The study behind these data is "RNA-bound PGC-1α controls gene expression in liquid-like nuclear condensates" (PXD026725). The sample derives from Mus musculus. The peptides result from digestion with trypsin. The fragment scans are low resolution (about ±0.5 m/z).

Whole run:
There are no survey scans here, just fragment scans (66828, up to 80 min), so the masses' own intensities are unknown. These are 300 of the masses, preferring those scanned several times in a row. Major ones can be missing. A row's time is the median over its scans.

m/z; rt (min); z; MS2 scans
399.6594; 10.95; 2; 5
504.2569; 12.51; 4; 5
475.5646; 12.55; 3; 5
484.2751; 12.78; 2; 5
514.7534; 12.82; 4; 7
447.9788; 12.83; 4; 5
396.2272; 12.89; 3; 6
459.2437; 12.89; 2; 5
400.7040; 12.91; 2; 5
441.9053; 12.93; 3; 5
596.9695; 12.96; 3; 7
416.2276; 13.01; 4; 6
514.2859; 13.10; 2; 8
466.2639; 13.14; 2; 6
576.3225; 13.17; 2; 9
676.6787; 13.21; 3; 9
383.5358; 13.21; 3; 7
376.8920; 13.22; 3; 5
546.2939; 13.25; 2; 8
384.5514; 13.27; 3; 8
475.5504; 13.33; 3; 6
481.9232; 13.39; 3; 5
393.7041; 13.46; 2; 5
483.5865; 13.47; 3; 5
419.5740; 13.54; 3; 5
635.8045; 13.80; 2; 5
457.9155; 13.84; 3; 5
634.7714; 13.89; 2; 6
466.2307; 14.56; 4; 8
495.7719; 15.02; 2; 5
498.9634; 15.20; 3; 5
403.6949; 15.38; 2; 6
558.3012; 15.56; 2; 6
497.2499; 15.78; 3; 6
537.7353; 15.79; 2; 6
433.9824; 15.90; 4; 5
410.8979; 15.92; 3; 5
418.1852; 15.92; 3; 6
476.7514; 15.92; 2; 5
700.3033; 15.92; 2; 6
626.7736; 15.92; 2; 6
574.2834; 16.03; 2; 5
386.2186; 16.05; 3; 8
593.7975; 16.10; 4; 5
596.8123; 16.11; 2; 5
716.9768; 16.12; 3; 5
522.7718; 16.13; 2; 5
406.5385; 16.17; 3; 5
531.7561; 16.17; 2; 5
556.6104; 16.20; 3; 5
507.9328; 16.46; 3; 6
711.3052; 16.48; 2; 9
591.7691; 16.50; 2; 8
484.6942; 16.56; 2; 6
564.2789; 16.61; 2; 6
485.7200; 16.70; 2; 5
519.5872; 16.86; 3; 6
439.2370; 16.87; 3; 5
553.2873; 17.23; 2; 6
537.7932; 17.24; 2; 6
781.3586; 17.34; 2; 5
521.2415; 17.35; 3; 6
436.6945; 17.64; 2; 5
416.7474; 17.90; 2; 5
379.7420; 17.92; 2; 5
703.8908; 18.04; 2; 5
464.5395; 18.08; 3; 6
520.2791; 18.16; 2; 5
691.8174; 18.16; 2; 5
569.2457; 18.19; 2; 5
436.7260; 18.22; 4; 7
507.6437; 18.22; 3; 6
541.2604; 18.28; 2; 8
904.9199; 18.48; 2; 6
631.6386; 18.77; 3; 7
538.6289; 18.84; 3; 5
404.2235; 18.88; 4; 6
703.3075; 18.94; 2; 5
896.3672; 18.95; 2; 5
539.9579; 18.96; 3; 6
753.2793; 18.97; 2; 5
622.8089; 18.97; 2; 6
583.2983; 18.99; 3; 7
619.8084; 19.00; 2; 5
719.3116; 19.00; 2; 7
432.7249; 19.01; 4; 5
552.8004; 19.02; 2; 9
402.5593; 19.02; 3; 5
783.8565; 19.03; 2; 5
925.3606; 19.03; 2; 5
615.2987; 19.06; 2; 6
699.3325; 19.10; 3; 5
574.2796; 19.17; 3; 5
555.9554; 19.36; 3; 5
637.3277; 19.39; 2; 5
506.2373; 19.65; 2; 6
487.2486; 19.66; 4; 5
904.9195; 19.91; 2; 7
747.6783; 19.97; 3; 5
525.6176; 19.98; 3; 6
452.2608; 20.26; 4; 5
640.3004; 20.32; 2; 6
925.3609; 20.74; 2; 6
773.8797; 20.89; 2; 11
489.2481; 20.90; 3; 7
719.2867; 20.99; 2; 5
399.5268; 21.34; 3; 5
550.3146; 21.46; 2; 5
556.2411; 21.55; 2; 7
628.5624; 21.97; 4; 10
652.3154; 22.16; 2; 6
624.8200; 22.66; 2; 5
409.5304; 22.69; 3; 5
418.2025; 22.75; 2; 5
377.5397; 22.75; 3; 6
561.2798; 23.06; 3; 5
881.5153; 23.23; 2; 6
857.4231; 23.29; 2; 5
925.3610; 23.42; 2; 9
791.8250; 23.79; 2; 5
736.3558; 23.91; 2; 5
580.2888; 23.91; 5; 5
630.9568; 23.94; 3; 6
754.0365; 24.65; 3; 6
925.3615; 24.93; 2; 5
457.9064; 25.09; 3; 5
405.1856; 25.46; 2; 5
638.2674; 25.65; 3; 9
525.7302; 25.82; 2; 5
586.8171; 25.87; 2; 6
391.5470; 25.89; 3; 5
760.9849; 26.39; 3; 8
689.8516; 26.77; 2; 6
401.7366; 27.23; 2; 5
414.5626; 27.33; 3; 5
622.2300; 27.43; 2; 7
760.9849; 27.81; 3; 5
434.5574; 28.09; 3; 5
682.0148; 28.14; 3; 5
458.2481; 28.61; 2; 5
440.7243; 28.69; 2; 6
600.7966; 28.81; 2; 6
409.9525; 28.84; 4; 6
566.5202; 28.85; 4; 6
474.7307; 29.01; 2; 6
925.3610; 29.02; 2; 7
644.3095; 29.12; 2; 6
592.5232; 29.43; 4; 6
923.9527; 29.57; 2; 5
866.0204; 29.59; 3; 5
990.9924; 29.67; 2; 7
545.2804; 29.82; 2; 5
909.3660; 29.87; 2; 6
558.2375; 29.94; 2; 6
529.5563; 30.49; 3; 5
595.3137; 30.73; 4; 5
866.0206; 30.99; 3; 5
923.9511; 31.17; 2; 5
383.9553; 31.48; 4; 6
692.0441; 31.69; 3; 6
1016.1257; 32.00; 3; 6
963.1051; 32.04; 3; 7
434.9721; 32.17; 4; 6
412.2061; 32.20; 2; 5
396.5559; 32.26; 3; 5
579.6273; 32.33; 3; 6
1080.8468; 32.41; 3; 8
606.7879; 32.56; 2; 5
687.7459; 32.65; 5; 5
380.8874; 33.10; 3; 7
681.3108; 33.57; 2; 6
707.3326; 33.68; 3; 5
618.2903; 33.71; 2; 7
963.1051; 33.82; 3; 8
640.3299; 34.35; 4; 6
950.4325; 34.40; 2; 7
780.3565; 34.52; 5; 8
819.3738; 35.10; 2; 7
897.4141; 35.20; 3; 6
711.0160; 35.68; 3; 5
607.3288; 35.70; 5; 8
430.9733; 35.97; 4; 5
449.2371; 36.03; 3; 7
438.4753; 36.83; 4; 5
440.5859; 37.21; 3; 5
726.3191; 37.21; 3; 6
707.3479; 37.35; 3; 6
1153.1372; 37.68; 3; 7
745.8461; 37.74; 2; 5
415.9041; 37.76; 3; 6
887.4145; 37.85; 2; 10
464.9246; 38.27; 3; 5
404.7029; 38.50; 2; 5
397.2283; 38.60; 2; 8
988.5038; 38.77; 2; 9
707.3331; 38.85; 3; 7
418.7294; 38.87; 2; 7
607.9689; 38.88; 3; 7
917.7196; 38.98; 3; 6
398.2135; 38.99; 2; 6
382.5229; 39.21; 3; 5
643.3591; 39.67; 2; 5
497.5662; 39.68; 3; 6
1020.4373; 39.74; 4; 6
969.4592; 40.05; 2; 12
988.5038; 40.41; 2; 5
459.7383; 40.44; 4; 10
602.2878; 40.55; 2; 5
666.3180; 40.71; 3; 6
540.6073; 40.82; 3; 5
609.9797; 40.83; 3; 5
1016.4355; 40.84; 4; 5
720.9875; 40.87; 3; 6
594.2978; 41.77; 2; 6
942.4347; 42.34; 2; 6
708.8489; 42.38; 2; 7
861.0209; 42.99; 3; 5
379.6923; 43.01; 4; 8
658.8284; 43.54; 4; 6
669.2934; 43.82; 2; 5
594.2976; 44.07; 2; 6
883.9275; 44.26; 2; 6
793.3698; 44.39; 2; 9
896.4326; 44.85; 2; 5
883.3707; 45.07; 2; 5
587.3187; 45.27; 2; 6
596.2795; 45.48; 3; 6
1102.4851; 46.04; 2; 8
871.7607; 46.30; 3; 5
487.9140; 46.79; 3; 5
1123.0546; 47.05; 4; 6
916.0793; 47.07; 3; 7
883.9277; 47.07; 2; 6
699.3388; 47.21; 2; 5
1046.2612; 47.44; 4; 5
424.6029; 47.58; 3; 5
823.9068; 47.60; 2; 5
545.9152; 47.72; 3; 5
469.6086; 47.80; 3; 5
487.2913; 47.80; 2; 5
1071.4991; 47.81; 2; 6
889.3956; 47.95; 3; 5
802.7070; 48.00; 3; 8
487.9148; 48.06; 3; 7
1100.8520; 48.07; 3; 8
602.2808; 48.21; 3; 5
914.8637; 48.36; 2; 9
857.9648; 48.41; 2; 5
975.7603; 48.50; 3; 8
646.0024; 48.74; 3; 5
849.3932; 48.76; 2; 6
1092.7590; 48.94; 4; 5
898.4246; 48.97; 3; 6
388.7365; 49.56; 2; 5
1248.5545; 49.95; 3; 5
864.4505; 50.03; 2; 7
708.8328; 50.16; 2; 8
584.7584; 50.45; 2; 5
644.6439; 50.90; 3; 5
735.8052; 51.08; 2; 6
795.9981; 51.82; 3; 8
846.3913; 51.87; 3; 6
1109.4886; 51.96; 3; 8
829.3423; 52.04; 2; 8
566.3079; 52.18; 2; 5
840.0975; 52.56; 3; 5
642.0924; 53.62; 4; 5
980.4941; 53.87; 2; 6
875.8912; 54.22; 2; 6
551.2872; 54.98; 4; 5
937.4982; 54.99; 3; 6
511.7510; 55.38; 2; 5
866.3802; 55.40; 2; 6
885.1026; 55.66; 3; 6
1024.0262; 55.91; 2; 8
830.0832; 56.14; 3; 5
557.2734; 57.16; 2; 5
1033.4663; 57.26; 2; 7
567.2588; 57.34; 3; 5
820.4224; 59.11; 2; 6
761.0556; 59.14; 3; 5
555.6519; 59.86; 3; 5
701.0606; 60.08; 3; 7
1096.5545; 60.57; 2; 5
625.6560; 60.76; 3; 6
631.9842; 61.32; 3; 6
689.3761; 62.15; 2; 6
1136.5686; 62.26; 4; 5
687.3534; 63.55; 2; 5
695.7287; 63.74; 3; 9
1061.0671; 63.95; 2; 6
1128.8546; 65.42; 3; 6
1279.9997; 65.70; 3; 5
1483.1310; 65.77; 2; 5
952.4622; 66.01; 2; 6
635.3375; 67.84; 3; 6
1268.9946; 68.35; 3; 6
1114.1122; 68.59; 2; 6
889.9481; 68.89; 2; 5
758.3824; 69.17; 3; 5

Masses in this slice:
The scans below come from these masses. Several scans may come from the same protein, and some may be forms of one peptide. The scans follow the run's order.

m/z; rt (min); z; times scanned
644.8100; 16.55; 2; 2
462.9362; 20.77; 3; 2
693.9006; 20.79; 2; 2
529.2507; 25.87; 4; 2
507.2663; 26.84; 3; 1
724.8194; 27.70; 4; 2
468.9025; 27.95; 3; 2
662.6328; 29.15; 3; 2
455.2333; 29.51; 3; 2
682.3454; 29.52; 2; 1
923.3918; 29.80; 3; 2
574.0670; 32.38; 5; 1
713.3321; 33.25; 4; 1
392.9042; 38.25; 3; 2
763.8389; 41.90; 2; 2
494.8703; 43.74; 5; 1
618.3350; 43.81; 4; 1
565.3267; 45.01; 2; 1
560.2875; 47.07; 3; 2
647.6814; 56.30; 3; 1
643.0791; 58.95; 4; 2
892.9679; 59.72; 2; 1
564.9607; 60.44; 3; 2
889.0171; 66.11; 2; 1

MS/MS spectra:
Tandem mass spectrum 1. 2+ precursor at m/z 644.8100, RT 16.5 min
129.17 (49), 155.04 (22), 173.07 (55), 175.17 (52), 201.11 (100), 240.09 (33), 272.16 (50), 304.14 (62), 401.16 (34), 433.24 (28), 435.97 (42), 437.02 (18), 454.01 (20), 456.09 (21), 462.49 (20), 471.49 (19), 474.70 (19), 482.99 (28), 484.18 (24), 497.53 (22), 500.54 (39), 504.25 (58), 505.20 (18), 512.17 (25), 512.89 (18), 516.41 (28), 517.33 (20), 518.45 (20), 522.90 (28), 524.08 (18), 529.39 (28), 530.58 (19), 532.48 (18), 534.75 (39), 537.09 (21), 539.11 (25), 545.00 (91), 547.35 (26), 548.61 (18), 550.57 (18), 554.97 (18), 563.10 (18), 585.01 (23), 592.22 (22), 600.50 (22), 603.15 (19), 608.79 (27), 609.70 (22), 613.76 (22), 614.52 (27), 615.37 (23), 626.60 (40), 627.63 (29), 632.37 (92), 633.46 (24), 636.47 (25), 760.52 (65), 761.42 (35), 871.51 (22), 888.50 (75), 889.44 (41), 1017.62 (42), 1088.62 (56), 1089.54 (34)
Best hit: ISC(cam)TC(cam)GLPQPR [high]
Source protein: Gamma-aminobutyric acid receptor subunit rho-1 (Gabrr1, P56475)
What each peak is:
175.17  y(1)
272.16  y(2)
497.53  y(4)
1088.62  y(9)
545.00  y(9)^2+
201.11  b(2)
462.49  b(4)
1017.62  b(9)
871.51  b(8)-H2O
173.07  a(2)
1089.54  y(9) isotope

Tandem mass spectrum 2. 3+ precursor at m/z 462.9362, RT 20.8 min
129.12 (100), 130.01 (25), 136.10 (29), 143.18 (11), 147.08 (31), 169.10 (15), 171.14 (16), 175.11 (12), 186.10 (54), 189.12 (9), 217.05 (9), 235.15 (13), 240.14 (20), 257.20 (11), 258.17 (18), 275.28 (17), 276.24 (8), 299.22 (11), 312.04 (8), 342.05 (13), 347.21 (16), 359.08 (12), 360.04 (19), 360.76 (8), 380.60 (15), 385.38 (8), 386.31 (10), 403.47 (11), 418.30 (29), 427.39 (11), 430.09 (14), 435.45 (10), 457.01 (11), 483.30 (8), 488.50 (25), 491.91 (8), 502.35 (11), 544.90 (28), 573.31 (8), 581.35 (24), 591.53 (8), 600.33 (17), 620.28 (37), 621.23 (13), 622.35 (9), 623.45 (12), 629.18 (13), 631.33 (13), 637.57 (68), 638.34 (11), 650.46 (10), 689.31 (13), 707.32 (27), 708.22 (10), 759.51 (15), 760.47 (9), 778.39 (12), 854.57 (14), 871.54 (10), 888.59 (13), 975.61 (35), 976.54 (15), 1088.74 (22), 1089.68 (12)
Best hit: IGQLSEKEVQKK [very high]
Source protein: Nexilin (Nexn, Q7TPW1)
What each peak is:
147.08  y(1)
275.28  y(2)
502.35  y(4)
631.33  y(5)
759.51  y(6)
380.60  y(6)^2+
888.59  y(7)
975.61  y(8)
488.50  y(8)^2+
1088.74  y(9)
544.90  y(9)^2+
637.57  y(11)^2+
171.14  b(2)
299.22  b(3)
129.12  y(1)-H2O
257.20  y(2)-H2O
386.31  y(3)-NH3
871.54  y(7)-NH3
143.18  a(2)
457.01  precursor-H2O^3+
760.47  y(6) isotope
976.54  y(8) isotope
1089.68  y(9) isotope

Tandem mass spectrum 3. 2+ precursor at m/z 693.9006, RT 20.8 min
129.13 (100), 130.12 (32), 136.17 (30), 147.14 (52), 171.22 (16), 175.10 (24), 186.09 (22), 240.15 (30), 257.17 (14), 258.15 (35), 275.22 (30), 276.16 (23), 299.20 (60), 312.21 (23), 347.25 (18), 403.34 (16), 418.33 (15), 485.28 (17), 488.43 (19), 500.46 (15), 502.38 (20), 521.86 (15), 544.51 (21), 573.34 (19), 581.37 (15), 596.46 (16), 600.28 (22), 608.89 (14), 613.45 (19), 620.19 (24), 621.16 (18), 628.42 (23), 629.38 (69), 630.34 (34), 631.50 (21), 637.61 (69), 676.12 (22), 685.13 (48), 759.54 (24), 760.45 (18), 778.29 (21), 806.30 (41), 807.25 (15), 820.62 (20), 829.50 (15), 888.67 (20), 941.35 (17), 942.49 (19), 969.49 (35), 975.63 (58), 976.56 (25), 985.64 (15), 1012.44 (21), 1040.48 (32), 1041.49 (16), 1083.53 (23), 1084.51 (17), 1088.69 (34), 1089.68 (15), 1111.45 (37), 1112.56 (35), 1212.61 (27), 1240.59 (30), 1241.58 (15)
The same neutral mass as scan 2, in a different charge state and at about the same time. Recurring here: scan 2's y(2), y(4), y(6), y(7), y(8), y(8)^2+, y(9) and y(11)^2+.
Best hit: IGQLSEKEVQKK [very high]
Source protein: Nexilin (Nexn, Q7TPW1)
What each peak is:
147.14  y(1)
275.22  y(2)
403.34  y(3)
502.38  y(4)
759.54  y(6)
888.67  y(7)
975.63  y(8)
488.43  y(8)^2+
1088.69  y(9)
608.89  y(10)^2+
637.61  y(11)^2+
171.22  b(2)
299.20  b(3)
628.42  b(6)
1240.59  b(11)
129.13  y(1)-H2O
257.17  y(2)-H2O
613.45  y(5)-H2O
685.13  precursor-H2O^2+
976.56  y(8) isotope
1089.68  y(9) isotope
1241.58  b(11) isotope

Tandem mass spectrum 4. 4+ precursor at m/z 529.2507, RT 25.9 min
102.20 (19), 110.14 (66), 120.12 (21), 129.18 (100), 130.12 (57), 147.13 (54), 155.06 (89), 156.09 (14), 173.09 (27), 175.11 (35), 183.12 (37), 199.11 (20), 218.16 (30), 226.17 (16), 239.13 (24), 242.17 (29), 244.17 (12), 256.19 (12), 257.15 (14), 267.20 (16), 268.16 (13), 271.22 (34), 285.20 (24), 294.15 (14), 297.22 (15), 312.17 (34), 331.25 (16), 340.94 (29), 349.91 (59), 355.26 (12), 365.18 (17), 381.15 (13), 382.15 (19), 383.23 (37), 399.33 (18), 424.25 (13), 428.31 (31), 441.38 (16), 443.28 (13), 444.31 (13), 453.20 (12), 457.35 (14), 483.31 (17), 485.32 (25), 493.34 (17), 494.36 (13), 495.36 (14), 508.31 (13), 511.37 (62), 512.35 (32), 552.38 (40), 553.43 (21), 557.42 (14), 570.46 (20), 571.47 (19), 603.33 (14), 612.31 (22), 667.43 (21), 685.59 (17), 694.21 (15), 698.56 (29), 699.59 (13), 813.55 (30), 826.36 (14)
Best hit: EAENFHEDDDVDVRPAKK [high]
Source protein: Nexilin (Nexn, Q7TPW1)
What each peak is:
147.13  y(1)
443.28  y(4)
698.56  y(6)
349.91  y(6)^2+
813.55  y(7)
694.21  y(12)^2+
129.18  y(1)-H2O
183.12  b(2)-H2O
312.17  b(3)-H2O
173.09  a(2)
110.14  immonium H
120.12  immonium F
699.59  y(6) isotope

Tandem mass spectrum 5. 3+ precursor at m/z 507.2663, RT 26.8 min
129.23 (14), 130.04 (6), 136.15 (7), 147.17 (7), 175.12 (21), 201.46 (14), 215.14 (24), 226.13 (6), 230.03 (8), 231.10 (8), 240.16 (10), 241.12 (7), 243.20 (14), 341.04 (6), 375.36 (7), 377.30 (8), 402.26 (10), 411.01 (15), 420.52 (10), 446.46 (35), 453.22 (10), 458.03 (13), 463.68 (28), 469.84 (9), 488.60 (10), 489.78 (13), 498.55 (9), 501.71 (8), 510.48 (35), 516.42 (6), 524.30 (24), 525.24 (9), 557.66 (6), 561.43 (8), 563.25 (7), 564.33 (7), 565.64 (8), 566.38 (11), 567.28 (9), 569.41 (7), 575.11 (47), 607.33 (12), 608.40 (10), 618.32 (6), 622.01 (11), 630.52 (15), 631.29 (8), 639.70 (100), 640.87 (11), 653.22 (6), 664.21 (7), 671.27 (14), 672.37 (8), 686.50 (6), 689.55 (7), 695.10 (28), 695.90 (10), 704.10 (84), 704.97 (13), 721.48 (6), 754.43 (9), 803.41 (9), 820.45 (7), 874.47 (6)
Best hit: IEEEKAAFAEARR [low]; LEEEKAAFAEARR [low]
Leucine and isoleucine cannot be told apart here.
Source protein: Nexilin (Nexn, Q7TPW1)
What each peak is under the best match:
175.12  y(1)
402.26  y(3)
375.36  y(6)^2+
820.45  y(7)
411.01  y(7)^2+
446.46  y(8)^2+
510.48  y(9)^2+
575.11  y(10)^2+
639.70  y(11)^2+
704.10  y(12)^2+
469.84  y(12)^3+
243.20  b(2)
874.47  y(8)-NH3
215.14  a(2)

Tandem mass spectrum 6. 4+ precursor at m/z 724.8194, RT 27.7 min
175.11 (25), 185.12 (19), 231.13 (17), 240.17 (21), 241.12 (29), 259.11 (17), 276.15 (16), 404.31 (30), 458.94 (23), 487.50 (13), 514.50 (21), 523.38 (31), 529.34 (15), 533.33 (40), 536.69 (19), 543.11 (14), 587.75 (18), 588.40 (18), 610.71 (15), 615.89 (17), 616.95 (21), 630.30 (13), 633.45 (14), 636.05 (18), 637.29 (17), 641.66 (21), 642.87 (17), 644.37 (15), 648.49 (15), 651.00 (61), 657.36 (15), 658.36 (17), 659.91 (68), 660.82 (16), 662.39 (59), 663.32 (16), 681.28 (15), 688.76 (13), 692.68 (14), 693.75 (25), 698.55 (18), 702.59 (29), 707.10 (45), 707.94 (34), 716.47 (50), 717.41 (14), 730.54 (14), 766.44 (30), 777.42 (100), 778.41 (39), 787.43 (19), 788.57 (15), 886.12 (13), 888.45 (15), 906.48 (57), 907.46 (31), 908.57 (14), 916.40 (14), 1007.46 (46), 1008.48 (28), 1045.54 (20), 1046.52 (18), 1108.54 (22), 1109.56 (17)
Best hit: KREDEEEEEGSIVNGSTTEDEEQTR [very high]
Source protein: Nexilin (Nexn, Q7TPW1)
What each peak is:
175.11  y(1)
276.15  y(2)
404.31  y(3)
533.33  y(4)
662.39  y(5)
777.42  y(6)
906.48  y(7)
1007.46  y(8)
1108.54  y(9)
529.34  b(4)
658.36  b(5)
787.43  b(6)
916.40  b(7)
458.94  b(7)^2+
1045.54  b(8)
523.38  b(8)^2+
587.75  b(9)^2+
659.91  b(11)^2+
716.47  b(12)^2+
644.37  y(5)-H2O
886.12  b(16)-H2O^2+
888.45  y(7)-H2O or a(7)
663.32  y(5) isotope
778.41  y(6) isotope
907.46  y(7) isotope
1008.48  y(8) isotope
1109.56  y(9) isotope

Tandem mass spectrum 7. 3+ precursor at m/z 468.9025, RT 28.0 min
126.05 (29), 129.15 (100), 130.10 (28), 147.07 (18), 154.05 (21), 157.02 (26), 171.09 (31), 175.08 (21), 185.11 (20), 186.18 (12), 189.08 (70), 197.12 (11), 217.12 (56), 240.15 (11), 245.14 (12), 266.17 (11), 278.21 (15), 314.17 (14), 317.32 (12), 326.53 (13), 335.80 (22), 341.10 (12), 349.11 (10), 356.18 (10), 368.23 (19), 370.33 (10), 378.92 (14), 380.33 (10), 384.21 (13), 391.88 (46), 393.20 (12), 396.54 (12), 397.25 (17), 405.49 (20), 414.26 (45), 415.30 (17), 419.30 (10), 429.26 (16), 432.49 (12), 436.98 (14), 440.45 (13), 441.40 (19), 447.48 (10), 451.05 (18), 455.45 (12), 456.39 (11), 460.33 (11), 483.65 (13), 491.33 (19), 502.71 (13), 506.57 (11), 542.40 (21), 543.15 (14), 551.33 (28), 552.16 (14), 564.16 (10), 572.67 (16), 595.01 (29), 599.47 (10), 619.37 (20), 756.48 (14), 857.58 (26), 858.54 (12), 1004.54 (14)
Best hit: SESPFTHKVNMK [very high]
Source protein: Nexilin (Nexn, Q7TPW1)
What each peak is:
147.07  y(1)
278.21  y(2)
391.88  y(3)
491.33  y(4)
619.37  y(5)
756.48  y(6)
378.92  y(6)^2+
857.58  y(7)
429.26  y(7)^2+
1004.54  y(8)
502.71  y(8)^2+
551.33  y(9)^2+
595.01  y(10)^2+
217.12  b(2)
129.15  y(1)-H2O
189.08  a(2)
858.54  y(7) isotope

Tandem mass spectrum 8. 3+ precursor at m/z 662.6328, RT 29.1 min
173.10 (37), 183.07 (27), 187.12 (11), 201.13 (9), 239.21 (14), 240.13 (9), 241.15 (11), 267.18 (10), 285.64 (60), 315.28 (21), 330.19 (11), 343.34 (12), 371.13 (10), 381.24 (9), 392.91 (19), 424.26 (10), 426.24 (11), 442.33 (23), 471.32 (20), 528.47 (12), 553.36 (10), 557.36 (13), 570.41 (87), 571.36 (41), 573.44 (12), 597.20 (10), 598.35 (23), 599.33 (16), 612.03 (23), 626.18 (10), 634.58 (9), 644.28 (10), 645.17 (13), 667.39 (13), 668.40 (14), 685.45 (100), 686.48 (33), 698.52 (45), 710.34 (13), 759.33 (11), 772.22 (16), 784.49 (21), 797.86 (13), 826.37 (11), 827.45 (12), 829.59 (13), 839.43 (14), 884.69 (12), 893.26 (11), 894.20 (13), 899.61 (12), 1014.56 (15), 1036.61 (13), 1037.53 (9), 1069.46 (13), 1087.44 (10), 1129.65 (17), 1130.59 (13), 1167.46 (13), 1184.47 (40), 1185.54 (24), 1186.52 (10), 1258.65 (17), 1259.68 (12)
Relative to scan 4, the neutral mass is about 128.10 Da lighter. Shifted by that mass, divided by the ion's charge: scan 4's y(4) to 315.28 (y(3) here), y(6) to 570.41 (y(5) here), y(6)^2+ to 285.64 (y(5)^2+ here), y(7) to 685.45 (y(6) here).
Best hit: EAENFHEDDDVDVRPAK [very high]
Source protein: Nexilin (Nexn, Q7TPW1)
What each peak is:
315.28  y(3)
471.32  y(4)
570.41  y(5)
285.64  y(5)^2+
685.45  y(6)
343.34  y(6)^2+
784.49  y(7)
392.91  y(7)^2+
899.61  y(8)
1014.56  y(9)
1129.65  y(10)
1258.65  y(11)
698.52  y(12)^2+
772.22  y(13)^2+
201.13  b(2)
330.19  b(3)
1087.44  b(9)
667.39  y(6)-H2O
668.40  y(6)-NH3
183.07  b(2)-H2O
426.24  b(4)-H2O
710.34  b(6)-H2O
839.43  b(7)-H2O
1069.46  b(9)-H2O
1184.47  b(10)-H2O
827.45  b(14)-H2O^2+
173.10  a(2)
553.36  y(5)-NH3 or y(14)^3+
571.36  y(5) isotope
686.48  y(6) isotope
1130.59  y(10) isotope
1185.54  b(10)-H2O isotope
1259.68  y(11) isotope

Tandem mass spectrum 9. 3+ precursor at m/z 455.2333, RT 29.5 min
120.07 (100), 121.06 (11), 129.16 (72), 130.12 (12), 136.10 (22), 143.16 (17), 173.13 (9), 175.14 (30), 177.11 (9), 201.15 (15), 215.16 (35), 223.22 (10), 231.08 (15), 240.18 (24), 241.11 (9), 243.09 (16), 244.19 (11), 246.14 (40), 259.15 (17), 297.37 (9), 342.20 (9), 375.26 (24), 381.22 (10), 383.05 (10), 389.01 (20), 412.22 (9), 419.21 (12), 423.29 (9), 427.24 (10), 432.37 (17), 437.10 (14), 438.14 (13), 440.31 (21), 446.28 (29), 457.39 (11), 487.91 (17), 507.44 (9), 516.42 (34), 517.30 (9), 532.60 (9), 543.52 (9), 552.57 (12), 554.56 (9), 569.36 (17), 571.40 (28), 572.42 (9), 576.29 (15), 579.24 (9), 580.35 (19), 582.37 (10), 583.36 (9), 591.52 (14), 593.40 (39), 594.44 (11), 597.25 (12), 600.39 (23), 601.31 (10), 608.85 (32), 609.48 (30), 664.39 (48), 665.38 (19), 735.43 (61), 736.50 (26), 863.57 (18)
Best hit: IEEEKAAFAEAR [low]; LEEEKAAFAEAR [low]
Leucine and isoleucine cannot be told apart here.
Source protein: Nexilin (Nexn, Q7TPW1)
What each peak is under the best match:
175.14  y(1)
246.14  y(2)
375.26  y(3)
446.28  y(4)
593.40  y(5)
297.37  y(5)^2+
664.39  y(6)
735.43  y(7)
863.57  y(8)
432.37  y(8)^2+
243.09  b(2)
576.29  y(5)-NH3
215.16  a(2)
120.07  immonium F
594.44  y(5) isotope
665.38  y(6) isotope
736.50  y(7) isotope

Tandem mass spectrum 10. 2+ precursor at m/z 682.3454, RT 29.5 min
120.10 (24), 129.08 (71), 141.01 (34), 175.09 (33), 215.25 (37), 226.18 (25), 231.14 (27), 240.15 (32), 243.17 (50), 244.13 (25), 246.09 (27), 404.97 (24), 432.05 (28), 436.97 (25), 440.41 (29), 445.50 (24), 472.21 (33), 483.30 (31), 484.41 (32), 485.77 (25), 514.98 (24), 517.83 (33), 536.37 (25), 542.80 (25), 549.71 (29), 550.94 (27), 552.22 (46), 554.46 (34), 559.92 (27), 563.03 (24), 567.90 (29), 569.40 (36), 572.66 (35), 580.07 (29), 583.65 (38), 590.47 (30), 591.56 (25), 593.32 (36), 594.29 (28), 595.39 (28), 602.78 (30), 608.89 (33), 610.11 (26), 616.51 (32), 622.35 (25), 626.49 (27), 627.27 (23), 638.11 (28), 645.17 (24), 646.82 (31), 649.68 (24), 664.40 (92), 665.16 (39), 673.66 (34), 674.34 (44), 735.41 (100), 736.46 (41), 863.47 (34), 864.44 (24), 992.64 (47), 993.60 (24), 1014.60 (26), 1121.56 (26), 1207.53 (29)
Best hit: IEEEKAAFAEAR [low]; LEEEKAAFAEAR [low]
Leucine and isoleucine cannot be told apart here.
Source protein: Nexilin (Nexn, Q7TPW1)
What each peak is under the best match:
175.09  y(1)
246.09  y(2)
593.32  y(5)
664.40  y(6)
735.41  y(7)
863.47  y(8)
992.64  y(9)
1121.56  y(10)
243.17  b(2)
559.92  b(10)^2+
595.39  b(11)^2+
226.18  b(2)-NH3
483.30  b(4)-H2O
215.25  a(2)
673.66  precursor-H2O^2+
120.10  immonium F
736.46  y(7) isotope
864.44  y(8) isotope
993.60  y(9) isotope

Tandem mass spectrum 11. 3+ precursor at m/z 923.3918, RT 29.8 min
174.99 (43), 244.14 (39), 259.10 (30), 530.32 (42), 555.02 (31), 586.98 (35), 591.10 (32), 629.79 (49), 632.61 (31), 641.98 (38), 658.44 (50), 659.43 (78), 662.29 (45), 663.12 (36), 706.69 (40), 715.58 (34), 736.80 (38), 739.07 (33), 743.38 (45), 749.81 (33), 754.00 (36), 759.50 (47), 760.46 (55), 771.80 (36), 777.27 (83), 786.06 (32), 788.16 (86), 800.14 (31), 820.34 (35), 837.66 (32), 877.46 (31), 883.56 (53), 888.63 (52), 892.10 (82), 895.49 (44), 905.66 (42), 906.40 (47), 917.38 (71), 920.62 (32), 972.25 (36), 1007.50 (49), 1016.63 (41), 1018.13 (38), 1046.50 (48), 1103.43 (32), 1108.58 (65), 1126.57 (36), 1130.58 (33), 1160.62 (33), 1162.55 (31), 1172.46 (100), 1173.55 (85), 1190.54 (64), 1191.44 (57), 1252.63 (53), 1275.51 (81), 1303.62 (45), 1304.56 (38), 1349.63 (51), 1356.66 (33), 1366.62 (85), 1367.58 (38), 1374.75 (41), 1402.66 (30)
Against scan 6, the neutral mass is about 128.09 Da lighter. Recurring here: scan 6's y(5), y(6), y(7), y(8) and y(9). Shifted by that mass: scan 6's b(5) to 530.32 (b(4) here), b(6) to 659.43 (b(5) here), b(8) to 917.38 (b(7) here).
Best hit: REDEEEEEGSIVNGSTTEDEEQTR [very high]
Source protein: Nexilin (Nexn, Q7TPW1)
What each peak is:
662.29  y(5)
777.27  y(6)
906.40  y(7)
1007.50  y(8)
1108.58  y(9)
1252.63  y(11)
1366.62  y(12)
530.32  b(4)
659.43  b(5)
917.38  b(7)
1046.50  b(8)
1103.43  b(9)
1190.54  b(10)
1303.62  b(11)
1402.66  b(12)
1172.46  b(10)-H2O
1173.55  b(10)-H2O isotope
1191.44  b(10) isotope
1304.56  b(11) isotope
1367.58  y(12) isotope

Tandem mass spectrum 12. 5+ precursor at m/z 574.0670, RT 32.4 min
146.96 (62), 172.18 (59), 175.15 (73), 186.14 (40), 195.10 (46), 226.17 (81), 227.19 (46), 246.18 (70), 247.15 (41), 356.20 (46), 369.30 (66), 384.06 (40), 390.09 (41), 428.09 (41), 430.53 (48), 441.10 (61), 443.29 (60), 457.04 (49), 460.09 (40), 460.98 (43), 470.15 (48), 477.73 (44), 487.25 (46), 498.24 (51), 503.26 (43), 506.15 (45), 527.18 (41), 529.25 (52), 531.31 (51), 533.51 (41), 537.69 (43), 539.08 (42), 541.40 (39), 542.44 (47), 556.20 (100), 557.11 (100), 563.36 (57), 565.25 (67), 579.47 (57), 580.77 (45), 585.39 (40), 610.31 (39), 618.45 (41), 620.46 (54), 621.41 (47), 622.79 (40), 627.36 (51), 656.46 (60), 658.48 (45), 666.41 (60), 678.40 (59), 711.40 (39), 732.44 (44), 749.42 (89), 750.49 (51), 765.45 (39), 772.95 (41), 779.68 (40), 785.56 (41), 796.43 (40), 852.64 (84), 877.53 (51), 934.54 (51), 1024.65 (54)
Best hit: HM(ox)VNEEDENQDRETVFKEYRPGK [very high]
Source protein: Nexilin (Nexn, Q7TPW1)
What each peak is:
620.46  y(5)
749.42  y(6)
877.53  y(7)
1024.65  y(8)
498.24  b(4)
627.36  b(5)
186.14  y(2)-H2O
356.20  a(3)
750.49  y(6) isotope

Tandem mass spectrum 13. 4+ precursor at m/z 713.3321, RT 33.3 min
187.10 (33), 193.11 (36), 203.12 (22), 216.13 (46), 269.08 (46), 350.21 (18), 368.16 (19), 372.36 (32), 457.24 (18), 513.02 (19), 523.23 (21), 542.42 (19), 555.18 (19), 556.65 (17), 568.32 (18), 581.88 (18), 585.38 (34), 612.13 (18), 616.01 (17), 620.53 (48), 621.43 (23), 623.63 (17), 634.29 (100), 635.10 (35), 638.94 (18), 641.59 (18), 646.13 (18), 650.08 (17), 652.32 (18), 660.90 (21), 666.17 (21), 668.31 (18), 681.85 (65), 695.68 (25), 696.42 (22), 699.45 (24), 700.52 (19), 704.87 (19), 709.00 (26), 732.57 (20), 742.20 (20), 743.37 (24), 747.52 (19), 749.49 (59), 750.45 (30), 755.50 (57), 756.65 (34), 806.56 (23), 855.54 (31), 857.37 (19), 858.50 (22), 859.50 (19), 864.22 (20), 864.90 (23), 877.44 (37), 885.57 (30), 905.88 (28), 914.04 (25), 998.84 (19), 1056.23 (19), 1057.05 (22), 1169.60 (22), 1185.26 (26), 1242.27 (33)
Best hit: HMVNEEDENQDRETVFKEYRPGK [very high]
Source protein: Nexilin (Nexn, Q7TPW1)
What each peak is:
457.24  y(4)
620.53  y(5)
749.49  y(6)
513.02  y(8)^2+
755.50  y(12)^2+
585.38  y(14)^3+
998.84  y(16)^2+
1056.23  y(17)^2+
1185.26  y(19)^2+
1242.27  y(20)^2+
269.08  b(2)
368.16  b(3)
914.04  b(15)^2+
350.21  b(3)-H2O
855.54  b(7) or b(14)-H2O^2+
877.44  y(7) or y(14)^2+
709.00  precursor-H2O^4+
621.43  y(5) isotope
750.45  y(6) isotope

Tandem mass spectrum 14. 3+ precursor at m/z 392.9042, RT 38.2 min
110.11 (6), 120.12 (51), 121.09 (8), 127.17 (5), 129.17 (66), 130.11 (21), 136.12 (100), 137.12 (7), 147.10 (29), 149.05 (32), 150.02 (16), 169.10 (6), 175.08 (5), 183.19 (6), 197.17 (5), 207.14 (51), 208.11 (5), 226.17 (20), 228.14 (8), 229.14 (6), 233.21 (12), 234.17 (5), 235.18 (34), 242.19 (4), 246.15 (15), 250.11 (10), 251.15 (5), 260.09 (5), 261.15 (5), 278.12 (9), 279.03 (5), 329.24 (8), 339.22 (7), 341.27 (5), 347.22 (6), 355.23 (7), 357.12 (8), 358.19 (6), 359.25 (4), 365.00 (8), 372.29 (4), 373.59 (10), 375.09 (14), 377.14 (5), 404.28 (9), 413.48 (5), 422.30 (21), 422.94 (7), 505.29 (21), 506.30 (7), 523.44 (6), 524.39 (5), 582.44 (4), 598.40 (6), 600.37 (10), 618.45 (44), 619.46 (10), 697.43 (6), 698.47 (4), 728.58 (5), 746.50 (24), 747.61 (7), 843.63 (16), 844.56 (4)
Best hit: AYVPKLTGTVK [very high]
Source protein: Nexilin (Nexn, Q7TPW1)
What each peak is:
147.10  y(1)
246.15  y(2)
347.22  y(3)
404.28  y(4)
505.29  y(5)
618.45  y(6)
746.50  y(7)
373.59  y(7)^2+
843.63  y(8)
422.30  y(8)^2+
235.18  b(2)
129.17  y(1)-H2O
228.14  y(2)-H2O
329.24  y(3)-H2O
600.37  y(6)-H2O
207.14  a(2)
136.12  immonium Y
506.30  y(5) isotope
619.46  y(6) isotope
747.61  y(7) isotope
844.56  y(8) isotope

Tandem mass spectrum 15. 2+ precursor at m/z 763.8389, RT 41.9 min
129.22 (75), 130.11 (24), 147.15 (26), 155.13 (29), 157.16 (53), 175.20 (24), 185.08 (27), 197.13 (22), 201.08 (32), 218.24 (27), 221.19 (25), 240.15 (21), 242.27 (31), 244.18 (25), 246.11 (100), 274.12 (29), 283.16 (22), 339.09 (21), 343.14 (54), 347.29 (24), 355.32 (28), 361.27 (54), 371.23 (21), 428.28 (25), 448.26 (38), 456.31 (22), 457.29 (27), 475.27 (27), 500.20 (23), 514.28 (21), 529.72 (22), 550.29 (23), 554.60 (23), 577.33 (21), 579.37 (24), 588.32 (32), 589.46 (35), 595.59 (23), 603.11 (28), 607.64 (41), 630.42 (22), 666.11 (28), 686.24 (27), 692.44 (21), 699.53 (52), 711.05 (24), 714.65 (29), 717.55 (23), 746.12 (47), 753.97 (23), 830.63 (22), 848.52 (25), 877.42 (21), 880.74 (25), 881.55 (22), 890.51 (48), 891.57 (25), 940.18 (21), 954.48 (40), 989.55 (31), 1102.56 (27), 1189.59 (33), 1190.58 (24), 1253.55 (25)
Best hit: C(cam)LSLVM(ox)DDETEAK [very high]
Source protein: Nexilin (Nexn, Q7TPW1)
What each peak is:
147.15  y(1)
218.24  y(2)
347.29  y(3)
448.26  y(4)
577.33  y(5)
692.44  y(6)
954.48  y(8)
1253.55  y(11)
274.12  b(2)
361.27  b(3)
129.22  y(1)-H2O
343.14  b(3)-H2O
456.31  b(4)-H2O
246.11  a(2)

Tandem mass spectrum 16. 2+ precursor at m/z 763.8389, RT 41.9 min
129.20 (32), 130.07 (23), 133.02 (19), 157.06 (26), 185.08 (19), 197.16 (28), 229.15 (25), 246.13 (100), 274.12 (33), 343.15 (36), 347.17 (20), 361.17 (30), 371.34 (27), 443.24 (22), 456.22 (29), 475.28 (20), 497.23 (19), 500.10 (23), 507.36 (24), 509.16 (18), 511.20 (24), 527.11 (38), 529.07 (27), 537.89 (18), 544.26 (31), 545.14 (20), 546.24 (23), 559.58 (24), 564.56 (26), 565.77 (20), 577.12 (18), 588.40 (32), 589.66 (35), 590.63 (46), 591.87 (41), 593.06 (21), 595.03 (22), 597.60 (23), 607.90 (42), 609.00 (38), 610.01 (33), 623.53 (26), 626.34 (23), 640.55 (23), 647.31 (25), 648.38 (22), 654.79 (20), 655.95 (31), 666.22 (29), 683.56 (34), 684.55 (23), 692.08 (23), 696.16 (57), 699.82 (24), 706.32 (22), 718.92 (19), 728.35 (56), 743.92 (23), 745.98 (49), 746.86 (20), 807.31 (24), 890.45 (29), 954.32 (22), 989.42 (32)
The same precursor as scan 15 and at about the same time. Shared peaks include scan 15's b(2), b(3), y(3), y(5) and y(8).
Best hit: C(cam)LSLVM(ox)DDETEAK [very high]
Source protein: Nexilin (Nexn, Q7TPW1)
What each peak is:
347.17  y(3)
577.12  y(5)
807.31  y(7)
954.32  y(8)
527.11  y(9)^2+
274.12  b(2)
361.17  b(3)
129.20  y(1)-H2O
343.15  b(3)-H2O
456.22  b(4)-H2O
133.02  a(1)
246.13  a(2)

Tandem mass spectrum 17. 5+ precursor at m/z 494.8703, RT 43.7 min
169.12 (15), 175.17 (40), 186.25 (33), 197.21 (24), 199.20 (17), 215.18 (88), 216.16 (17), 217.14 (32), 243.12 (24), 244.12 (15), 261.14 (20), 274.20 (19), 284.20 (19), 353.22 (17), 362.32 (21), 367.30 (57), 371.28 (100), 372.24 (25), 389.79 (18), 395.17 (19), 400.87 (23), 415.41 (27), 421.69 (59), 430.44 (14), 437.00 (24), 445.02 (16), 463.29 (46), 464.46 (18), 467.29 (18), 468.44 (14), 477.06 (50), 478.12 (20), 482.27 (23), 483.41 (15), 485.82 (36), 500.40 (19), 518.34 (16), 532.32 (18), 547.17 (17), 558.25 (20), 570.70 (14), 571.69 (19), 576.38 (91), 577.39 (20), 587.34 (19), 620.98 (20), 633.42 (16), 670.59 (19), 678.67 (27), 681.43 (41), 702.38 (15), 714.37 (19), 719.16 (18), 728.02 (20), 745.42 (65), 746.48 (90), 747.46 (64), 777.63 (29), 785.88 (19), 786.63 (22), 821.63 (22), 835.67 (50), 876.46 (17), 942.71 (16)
Best hit: SGAPWFKKPLRNTSVVDSEPVR [high]
Source protein: Nexilin (Nexn, Q7TPW1)
What each peak is:
175.17  y(1)
274.20  y(2)
371.28  y(3)
186.25  y(3)^2+
587.34  y(5)
702.38  y(6)
785.88  b(14)^2+
835.67  b(15)^2+
942.71  b(17)^2+
353.22  y(3)-H2O
500.40  y(4) or b(9)^2+
372.24  y(3) isotope

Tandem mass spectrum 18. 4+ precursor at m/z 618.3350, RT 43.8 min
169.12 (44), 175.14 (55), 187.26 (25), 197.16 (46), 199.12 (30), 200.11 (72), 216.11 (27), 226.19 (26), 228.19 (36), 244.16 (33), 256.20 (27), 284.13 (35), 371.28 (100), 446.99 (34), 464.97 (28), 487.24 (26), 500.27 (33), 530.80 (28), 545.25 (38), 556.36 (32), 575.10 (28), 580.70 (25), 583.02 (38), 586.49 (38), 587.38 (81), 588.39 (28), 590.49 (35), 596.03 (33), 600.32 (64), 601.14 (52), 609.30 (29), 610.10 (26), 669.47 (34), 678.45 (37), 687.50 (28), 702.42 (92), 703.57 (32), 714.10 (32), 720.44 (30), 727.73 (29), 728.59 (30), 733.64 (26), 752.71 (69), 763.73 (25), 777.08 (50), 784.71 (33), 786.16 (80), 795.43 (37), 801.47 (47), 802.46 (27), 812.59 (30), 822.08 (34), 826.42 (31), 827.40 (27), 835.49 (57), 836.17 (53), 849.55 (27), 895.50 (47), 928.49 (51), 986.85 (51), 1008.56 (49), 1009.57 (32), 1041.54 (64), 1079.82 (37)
The same neutral mass as scan 17, in a different charge state and at about the same time. The peaks in common include scan 17's b(14)^2+, b(15)^2+, y(1), y(3), y(5) and y(6).
Best hit: SGAPWFKKPLRNTSVVDSEPVR [very high]
Source protein: Nexilin (Nexn, Q7TPW1)
What each peak is:
175.14  y(1)
371.28  y(3)
500.27  y(4)
587.38  y(5)
702.42  y(6)
801.47  y(7)
609.30  y(16)^3+
986.85  y(17)^2+
1079.82  y(18)^2+
720.44  y(18)^3+
752.71  y(19)^3+
795.43  y(21)^3+
216.11  b(3)
786.16  b(14)^2+
835.49  b(15)^2+
256.20  y(2)-H2O
733.64  b(13)-H2O^2+
588.39  y(5) isotope
703.57  y(6) isotope
802.46  y(7) isotope

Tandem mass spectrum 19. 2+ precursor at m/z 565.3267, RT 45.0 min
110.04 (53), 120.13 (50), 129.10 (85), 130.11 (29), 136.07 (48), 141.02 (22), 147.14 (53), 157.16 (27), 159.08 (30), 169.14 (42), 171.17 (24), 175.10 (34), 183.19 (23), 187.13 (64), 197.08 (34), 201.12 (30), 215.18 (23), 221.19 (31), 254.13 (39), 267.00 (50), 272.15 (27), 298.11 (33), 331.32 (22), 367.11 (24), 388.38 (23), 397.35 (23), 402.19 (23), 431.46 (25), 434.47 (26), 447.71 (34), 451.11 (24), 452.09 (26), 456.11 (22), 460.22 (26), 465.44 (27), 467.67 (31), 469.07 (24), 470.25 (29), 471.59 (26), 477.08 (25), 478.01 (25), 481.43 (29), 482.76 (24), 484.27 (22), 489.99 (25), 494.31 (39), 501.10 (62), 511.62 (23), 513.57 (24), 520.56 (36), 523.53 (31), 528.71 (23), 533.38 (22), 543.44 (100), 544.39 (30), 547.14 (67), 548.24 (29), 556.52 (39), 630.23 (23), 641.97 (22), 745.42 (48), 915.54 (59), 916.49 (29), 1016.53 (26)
Best hit: LTGISDPVTVK [high]
Source protein: Noelin (Olfm1, O88998)
What each peak is:
147.14  y(1)
543.44  y(5)
745.42  y(7)
915.54  y(9)
1016.53  y(10)
215.18  b(2)
272.15  b(3)
129.10  y(1)-H2O
197.08  b(2)-H2O
254.13  b(3)-H2O
367.11  b(4)-H2O
187.13  a(2)
556.52  precursor-H2O^2+
544.39  y(5) isotope
916.49  y(9) isotope

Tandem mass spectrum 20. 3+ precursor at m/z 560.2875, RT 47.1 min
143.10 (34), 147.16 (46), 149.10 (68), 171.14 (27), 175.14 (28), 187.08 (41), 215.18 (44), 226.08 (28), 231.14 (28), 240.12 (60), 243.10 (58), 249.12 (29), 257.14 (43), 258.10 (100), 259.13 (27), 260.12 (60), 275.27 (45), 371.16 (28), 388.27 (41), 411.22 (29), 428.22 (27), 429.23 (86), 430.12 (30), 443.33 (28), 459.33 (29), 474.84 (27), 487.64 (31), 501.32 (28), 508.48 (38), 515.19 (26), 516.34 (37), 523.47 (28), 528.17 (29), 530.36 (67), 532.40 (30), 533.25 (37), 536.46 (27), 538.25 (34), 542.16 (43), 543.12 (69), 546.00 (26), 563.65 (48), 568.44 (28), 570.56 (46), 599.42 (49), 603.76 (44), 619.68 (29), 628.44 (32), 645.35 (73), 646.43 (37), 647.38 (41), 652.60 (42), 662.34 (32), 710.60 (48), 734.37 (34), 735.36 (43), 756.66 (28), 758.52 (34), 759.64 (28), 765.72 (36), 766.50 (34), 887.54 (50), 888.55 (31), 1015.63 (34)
Best hit: MQFEQKEIDAALQK [very high]
Source protein: Nexilin (Nexn, Q7TPW1)
What each peak is:
147.16  y(1)
275.27  y(2)
388.27  y(3)
459.33  y(4)
530.36  y(5)
645.35  y(6)
758.52  y(7)
887.54  y(8)
1015.63  y(9)
508.48  y(9)^2+
710.60  y(12)^2+
260.12  b(2)
888.55  y(8) isotope

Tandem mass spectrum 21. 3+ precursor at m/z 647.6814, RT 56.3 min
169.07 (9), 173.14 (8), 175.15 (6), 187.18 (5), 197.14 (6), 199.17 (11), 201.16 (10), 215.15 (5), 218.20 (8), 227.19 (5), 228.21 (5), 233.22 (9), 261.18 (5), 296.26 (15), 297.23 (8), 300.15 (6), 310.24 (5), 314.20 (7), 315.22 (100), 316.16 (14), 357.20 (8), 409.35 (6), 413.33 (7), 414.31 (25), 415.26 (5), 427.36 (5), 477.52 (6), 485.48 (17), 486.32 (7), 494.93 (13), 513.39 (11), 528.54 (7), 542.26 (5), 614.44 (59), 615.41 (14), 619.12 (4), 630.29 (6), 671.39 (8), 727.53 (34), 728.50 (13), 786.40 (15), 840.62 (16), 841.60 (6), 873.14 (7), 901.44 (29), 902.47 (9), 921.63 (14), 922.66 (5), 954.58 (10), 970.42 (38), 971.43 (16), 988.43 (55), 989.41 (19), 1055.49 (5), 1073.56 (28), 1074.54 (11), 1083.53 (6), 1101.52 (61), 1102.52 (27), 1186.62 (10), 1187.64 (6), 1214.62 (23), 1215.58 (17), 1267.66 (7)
Best hit: RAEQEGDDSLLITVVPAK [very high]
Source protein: a variant or close relative of Nexilin (Nexn, Q7TPW1)
What each peak is:
218.20  y(2)
315.22  y(3)
414.31  y(4)
513.39  y(5)
614.44  y(6)
727.53  y(7)
840.62  y(8)
477.52  y(9)^2+
228.21  b(2)
357.20  b(3)
671.39  b(6)
786.40  b(7)
901.44  b(8)
988.43  b(9)
494.93  b(9)^2+
1101.52  b(10)
1214.62  b(11)
201.16  y(2)-NH3
970.42  b(9)-H2O
1083.53  b(10)-H2O
542.26  b(10)-H2O^2+
415.26  y(4) isotope
615.41  y(6) isotope
728.50  y(7) isotope
841.60  y(8) isotope
902.47  b(8) isotope
971.43  b(9)-H2O isotope
989.41  b(9) isotope
1102.52  b(10) isotope
1215.58  b(11) isotope

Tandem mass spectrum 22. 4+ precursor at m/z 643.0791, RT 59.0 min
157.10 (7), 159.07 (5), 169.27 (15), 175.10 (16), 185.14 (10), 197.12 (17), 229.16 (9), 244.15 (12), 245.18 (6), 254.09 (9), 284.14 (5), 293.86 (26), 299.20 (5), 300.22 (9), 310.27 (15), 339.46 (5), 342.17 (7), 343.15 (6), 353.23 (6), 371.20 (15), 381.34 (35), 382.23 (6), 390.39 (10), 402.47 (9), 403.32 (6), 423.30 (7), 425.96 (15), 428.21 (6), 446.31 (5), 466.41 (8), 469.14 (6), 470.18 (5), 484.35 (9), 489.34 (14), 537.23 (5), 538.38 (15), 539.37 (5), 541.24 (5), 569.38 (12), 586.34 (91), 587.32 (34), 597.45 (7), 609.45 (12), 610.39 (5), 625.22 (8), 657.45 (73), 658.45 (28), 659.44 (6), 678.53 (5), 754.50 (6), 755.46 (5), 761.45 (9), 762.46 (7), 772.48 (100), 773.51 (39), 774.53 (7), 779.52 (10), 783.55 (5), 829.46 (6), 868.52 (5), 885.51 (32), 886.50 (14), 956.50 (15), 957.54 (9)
Best hit: unknown

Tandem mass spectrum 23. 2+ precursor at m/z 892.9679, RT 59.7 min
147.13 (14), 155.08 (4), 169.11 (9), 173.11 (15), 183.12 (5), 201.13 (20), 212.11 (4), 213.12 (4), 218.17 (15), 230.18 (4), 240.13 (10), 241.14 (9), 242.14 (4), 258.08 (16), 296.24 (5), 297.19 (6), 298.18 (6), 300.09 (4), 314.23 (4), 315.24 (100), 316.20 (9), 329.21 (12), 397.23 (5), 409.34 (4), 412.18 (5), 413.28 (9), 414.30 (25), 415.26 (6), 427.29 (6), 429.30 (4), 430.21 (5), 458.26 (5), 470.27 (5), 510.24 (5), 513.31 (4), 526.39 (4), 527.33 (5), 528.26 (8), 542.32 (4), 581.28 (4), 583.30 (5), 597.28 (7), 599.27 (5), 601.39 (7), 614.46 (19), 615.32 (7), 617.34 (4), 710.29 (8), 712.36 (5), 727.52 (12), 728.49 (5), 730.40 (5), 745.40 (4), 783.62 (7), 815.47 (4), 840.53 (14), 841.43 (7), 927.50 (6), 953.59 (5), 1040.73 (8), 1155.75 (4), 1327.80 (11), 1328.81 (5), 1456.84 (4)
Against scan 21, the neutral mass is about 156.10 Da lighter. Recurring here: that scan's y(2), y(3), y(4), y(5), y(6), y(7) and y(8). Shifted by that mass: scan 21's b(3) to 201.13 (b(2) here), b(8) to 745.40 (b(7) here).
Best hit: AEQEGDDSLLITVVPAK [very high]
Source protein: a variant or close relative of Nexilin (Nexn, Q7TPW1)
What each peak is:
147.13  y(1)
218.17  y(2)
315.24  y(3)
414.30  y(4)
513.31  y(5)
614.46  y(6)
727.52  y(7)
840.53  y(8)
953.59  y(9)
1040.73  y(10)
1155.75  y(11)
1327.80  y(13)
1456.84  y(14)
201.13  b(2)
329.21  b(3)
458.26  b(4)
745.40  b(7)
297.19  y(3)-H2O
397.23  y(4)-NH3
183.12  b(2)-H2O
927.50  b(9)-H2O
173.11  a(2)
430.21  a(4)
415.26  y(4) isotope
615.32  y(6) isotope
728.49  y(7) isotope
841.43  y(8) isotope
1328.81  y(13) isotope

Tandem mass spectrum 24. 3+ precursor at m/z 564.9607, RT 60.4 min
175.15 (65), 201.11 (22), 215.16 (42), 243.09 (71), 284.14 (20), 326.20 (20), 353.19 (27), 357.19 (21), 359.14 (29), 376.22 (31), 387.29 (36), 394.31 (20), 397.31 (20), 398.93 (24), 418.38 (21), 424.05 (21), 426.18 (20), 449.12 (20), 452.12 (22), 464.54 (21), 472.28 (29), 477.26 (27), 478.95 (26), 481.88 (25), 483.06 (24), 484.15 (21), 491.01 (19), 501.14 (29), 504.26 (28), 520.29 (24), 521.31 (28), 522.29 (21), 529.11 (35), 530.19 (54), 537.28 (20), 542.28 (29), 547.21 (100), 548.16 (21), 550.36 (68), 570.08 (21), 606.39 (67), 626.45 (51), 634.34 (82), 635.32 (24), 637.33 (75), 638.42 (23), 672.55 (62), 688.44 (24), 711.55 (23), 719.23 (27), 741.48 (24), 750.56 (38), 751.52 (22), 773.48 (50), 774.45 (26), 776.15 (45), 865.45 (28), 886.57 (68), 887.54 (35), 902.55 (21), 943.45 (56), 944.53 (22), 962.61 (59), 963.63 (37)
Best hit: no reliable match

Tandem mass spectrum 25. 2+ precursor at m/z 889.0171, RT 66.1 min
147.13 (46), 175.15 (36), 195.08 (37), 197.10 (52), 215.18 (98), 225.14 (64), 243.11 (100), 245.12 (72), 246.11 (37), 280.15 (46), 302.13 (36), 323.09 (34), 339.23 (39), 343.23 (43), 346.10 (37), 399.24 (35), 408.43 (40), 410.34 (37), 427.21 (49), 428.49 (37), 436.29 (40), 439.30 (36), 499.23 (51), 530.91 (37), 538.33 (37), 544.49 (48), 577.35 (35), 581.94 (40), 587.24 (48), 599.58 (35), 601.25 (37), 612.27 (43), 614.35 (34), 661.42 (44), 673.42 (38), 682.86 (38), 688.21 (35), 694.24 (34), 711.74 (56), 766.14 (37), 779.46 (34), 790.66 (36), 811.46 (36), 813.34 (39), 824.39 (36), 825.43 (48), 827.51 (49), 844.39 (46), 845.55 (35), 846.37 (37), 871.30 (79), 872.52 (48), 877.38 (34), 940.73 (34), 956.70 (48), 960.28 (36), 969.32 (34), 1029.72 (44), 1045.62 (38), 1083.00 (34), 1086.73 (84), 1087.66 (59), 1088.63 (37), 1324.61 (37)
Best hit: ELLTSFGPLKAFNLVK [very high]
Source protein: Splicing factor U2AF 65 kDa subunit (U2af2, P26369)
What each peak is:
147.13  y(1)
1029.72  y(9)
1086.73  y(10)
243.11  b(2)
225.14  b(2)-H2O
439.30  b(4)-H2O
827.51  b(8)-H2O
215.18  a(2)
673.42  b(6)-H2O or y(6)-H2O
1087.66  y(10) isotope

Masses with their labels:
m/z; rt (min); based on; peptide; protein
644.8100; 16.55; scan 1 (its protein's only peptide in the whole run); ISC(cam)TC(cam)GLPQPR; Gabrr1 (rests on one peptide)
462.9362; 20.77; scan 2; IGQLSEKEVQKK; Nexn
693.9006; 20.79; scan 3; IGQLSEKEVQKK; Nexn
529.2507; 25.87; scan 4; EAENFHEDDDVDVRPAKK; Nexn
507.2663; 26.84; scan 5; IEEEKAAFAEARR (I or L uncertain); Nexn
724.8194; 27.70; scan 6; KREDEEEEEGSIVNGSTTEDEEQTR; Nexn
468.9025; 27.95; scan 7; SESPFTHKVNMK; Nexn
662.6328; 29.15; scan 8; EAENFHEDDDVDVRPAK; Nexn
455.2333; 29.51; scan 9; IEEEKAAFAEAR (I or L uncertain); Nexn
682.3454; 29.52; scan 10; IEEEKAAFAEAR (I or L uncertain); Nexn
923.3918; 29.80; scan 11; REDEEEEEGSIVNGSTTEDEEQTR; Nexn
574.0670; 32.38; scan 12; HM(ox)VNEEDENQDRETVFKEYRPGK; Nexn
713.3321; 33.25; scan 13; HMVNEEDENQDRETVFKEYRPGK; Nexn
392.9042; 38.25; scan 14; AYVPKLTGTVK; Nexn
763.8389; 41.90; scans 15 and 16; C(cam)LSLVM(ox)DDETEAK; Nexn
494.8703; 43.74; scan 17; SGAPWFKKPLRNTSVVDSEPVR; Nexn
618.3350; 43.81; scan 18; SGAPWFKKPLRNTSVVDSEPVR; Nexn
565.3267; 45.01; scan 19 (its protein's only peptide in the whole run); LTGISDPVTVK; Olfm1 (rests on one peptide)
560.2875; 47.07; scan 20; MQFEQKEIDAALQK; Nexn
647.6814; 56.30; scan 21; RAEQEGDDSLLITVVPAK; a variant or close relative of Nexn
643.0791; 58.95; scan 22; unknown; -
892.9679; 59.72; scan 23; AEQEGDDSLLITVVPAK; a variant or close relative of Nexn
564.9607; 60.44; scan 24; unknown; -
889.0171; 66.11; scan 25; ELLTSFGPLKAFNLVK; U2af2

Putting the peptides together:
- Scans 2, 3, 4, 5, 6, 7, 8, 9, 10, 11, 12, 13, 14, 15, 16, 17, 18, 20, 21 and 23: 15 peptides of Nexilin (Nexn, Q7TPW1) or of its close relatives.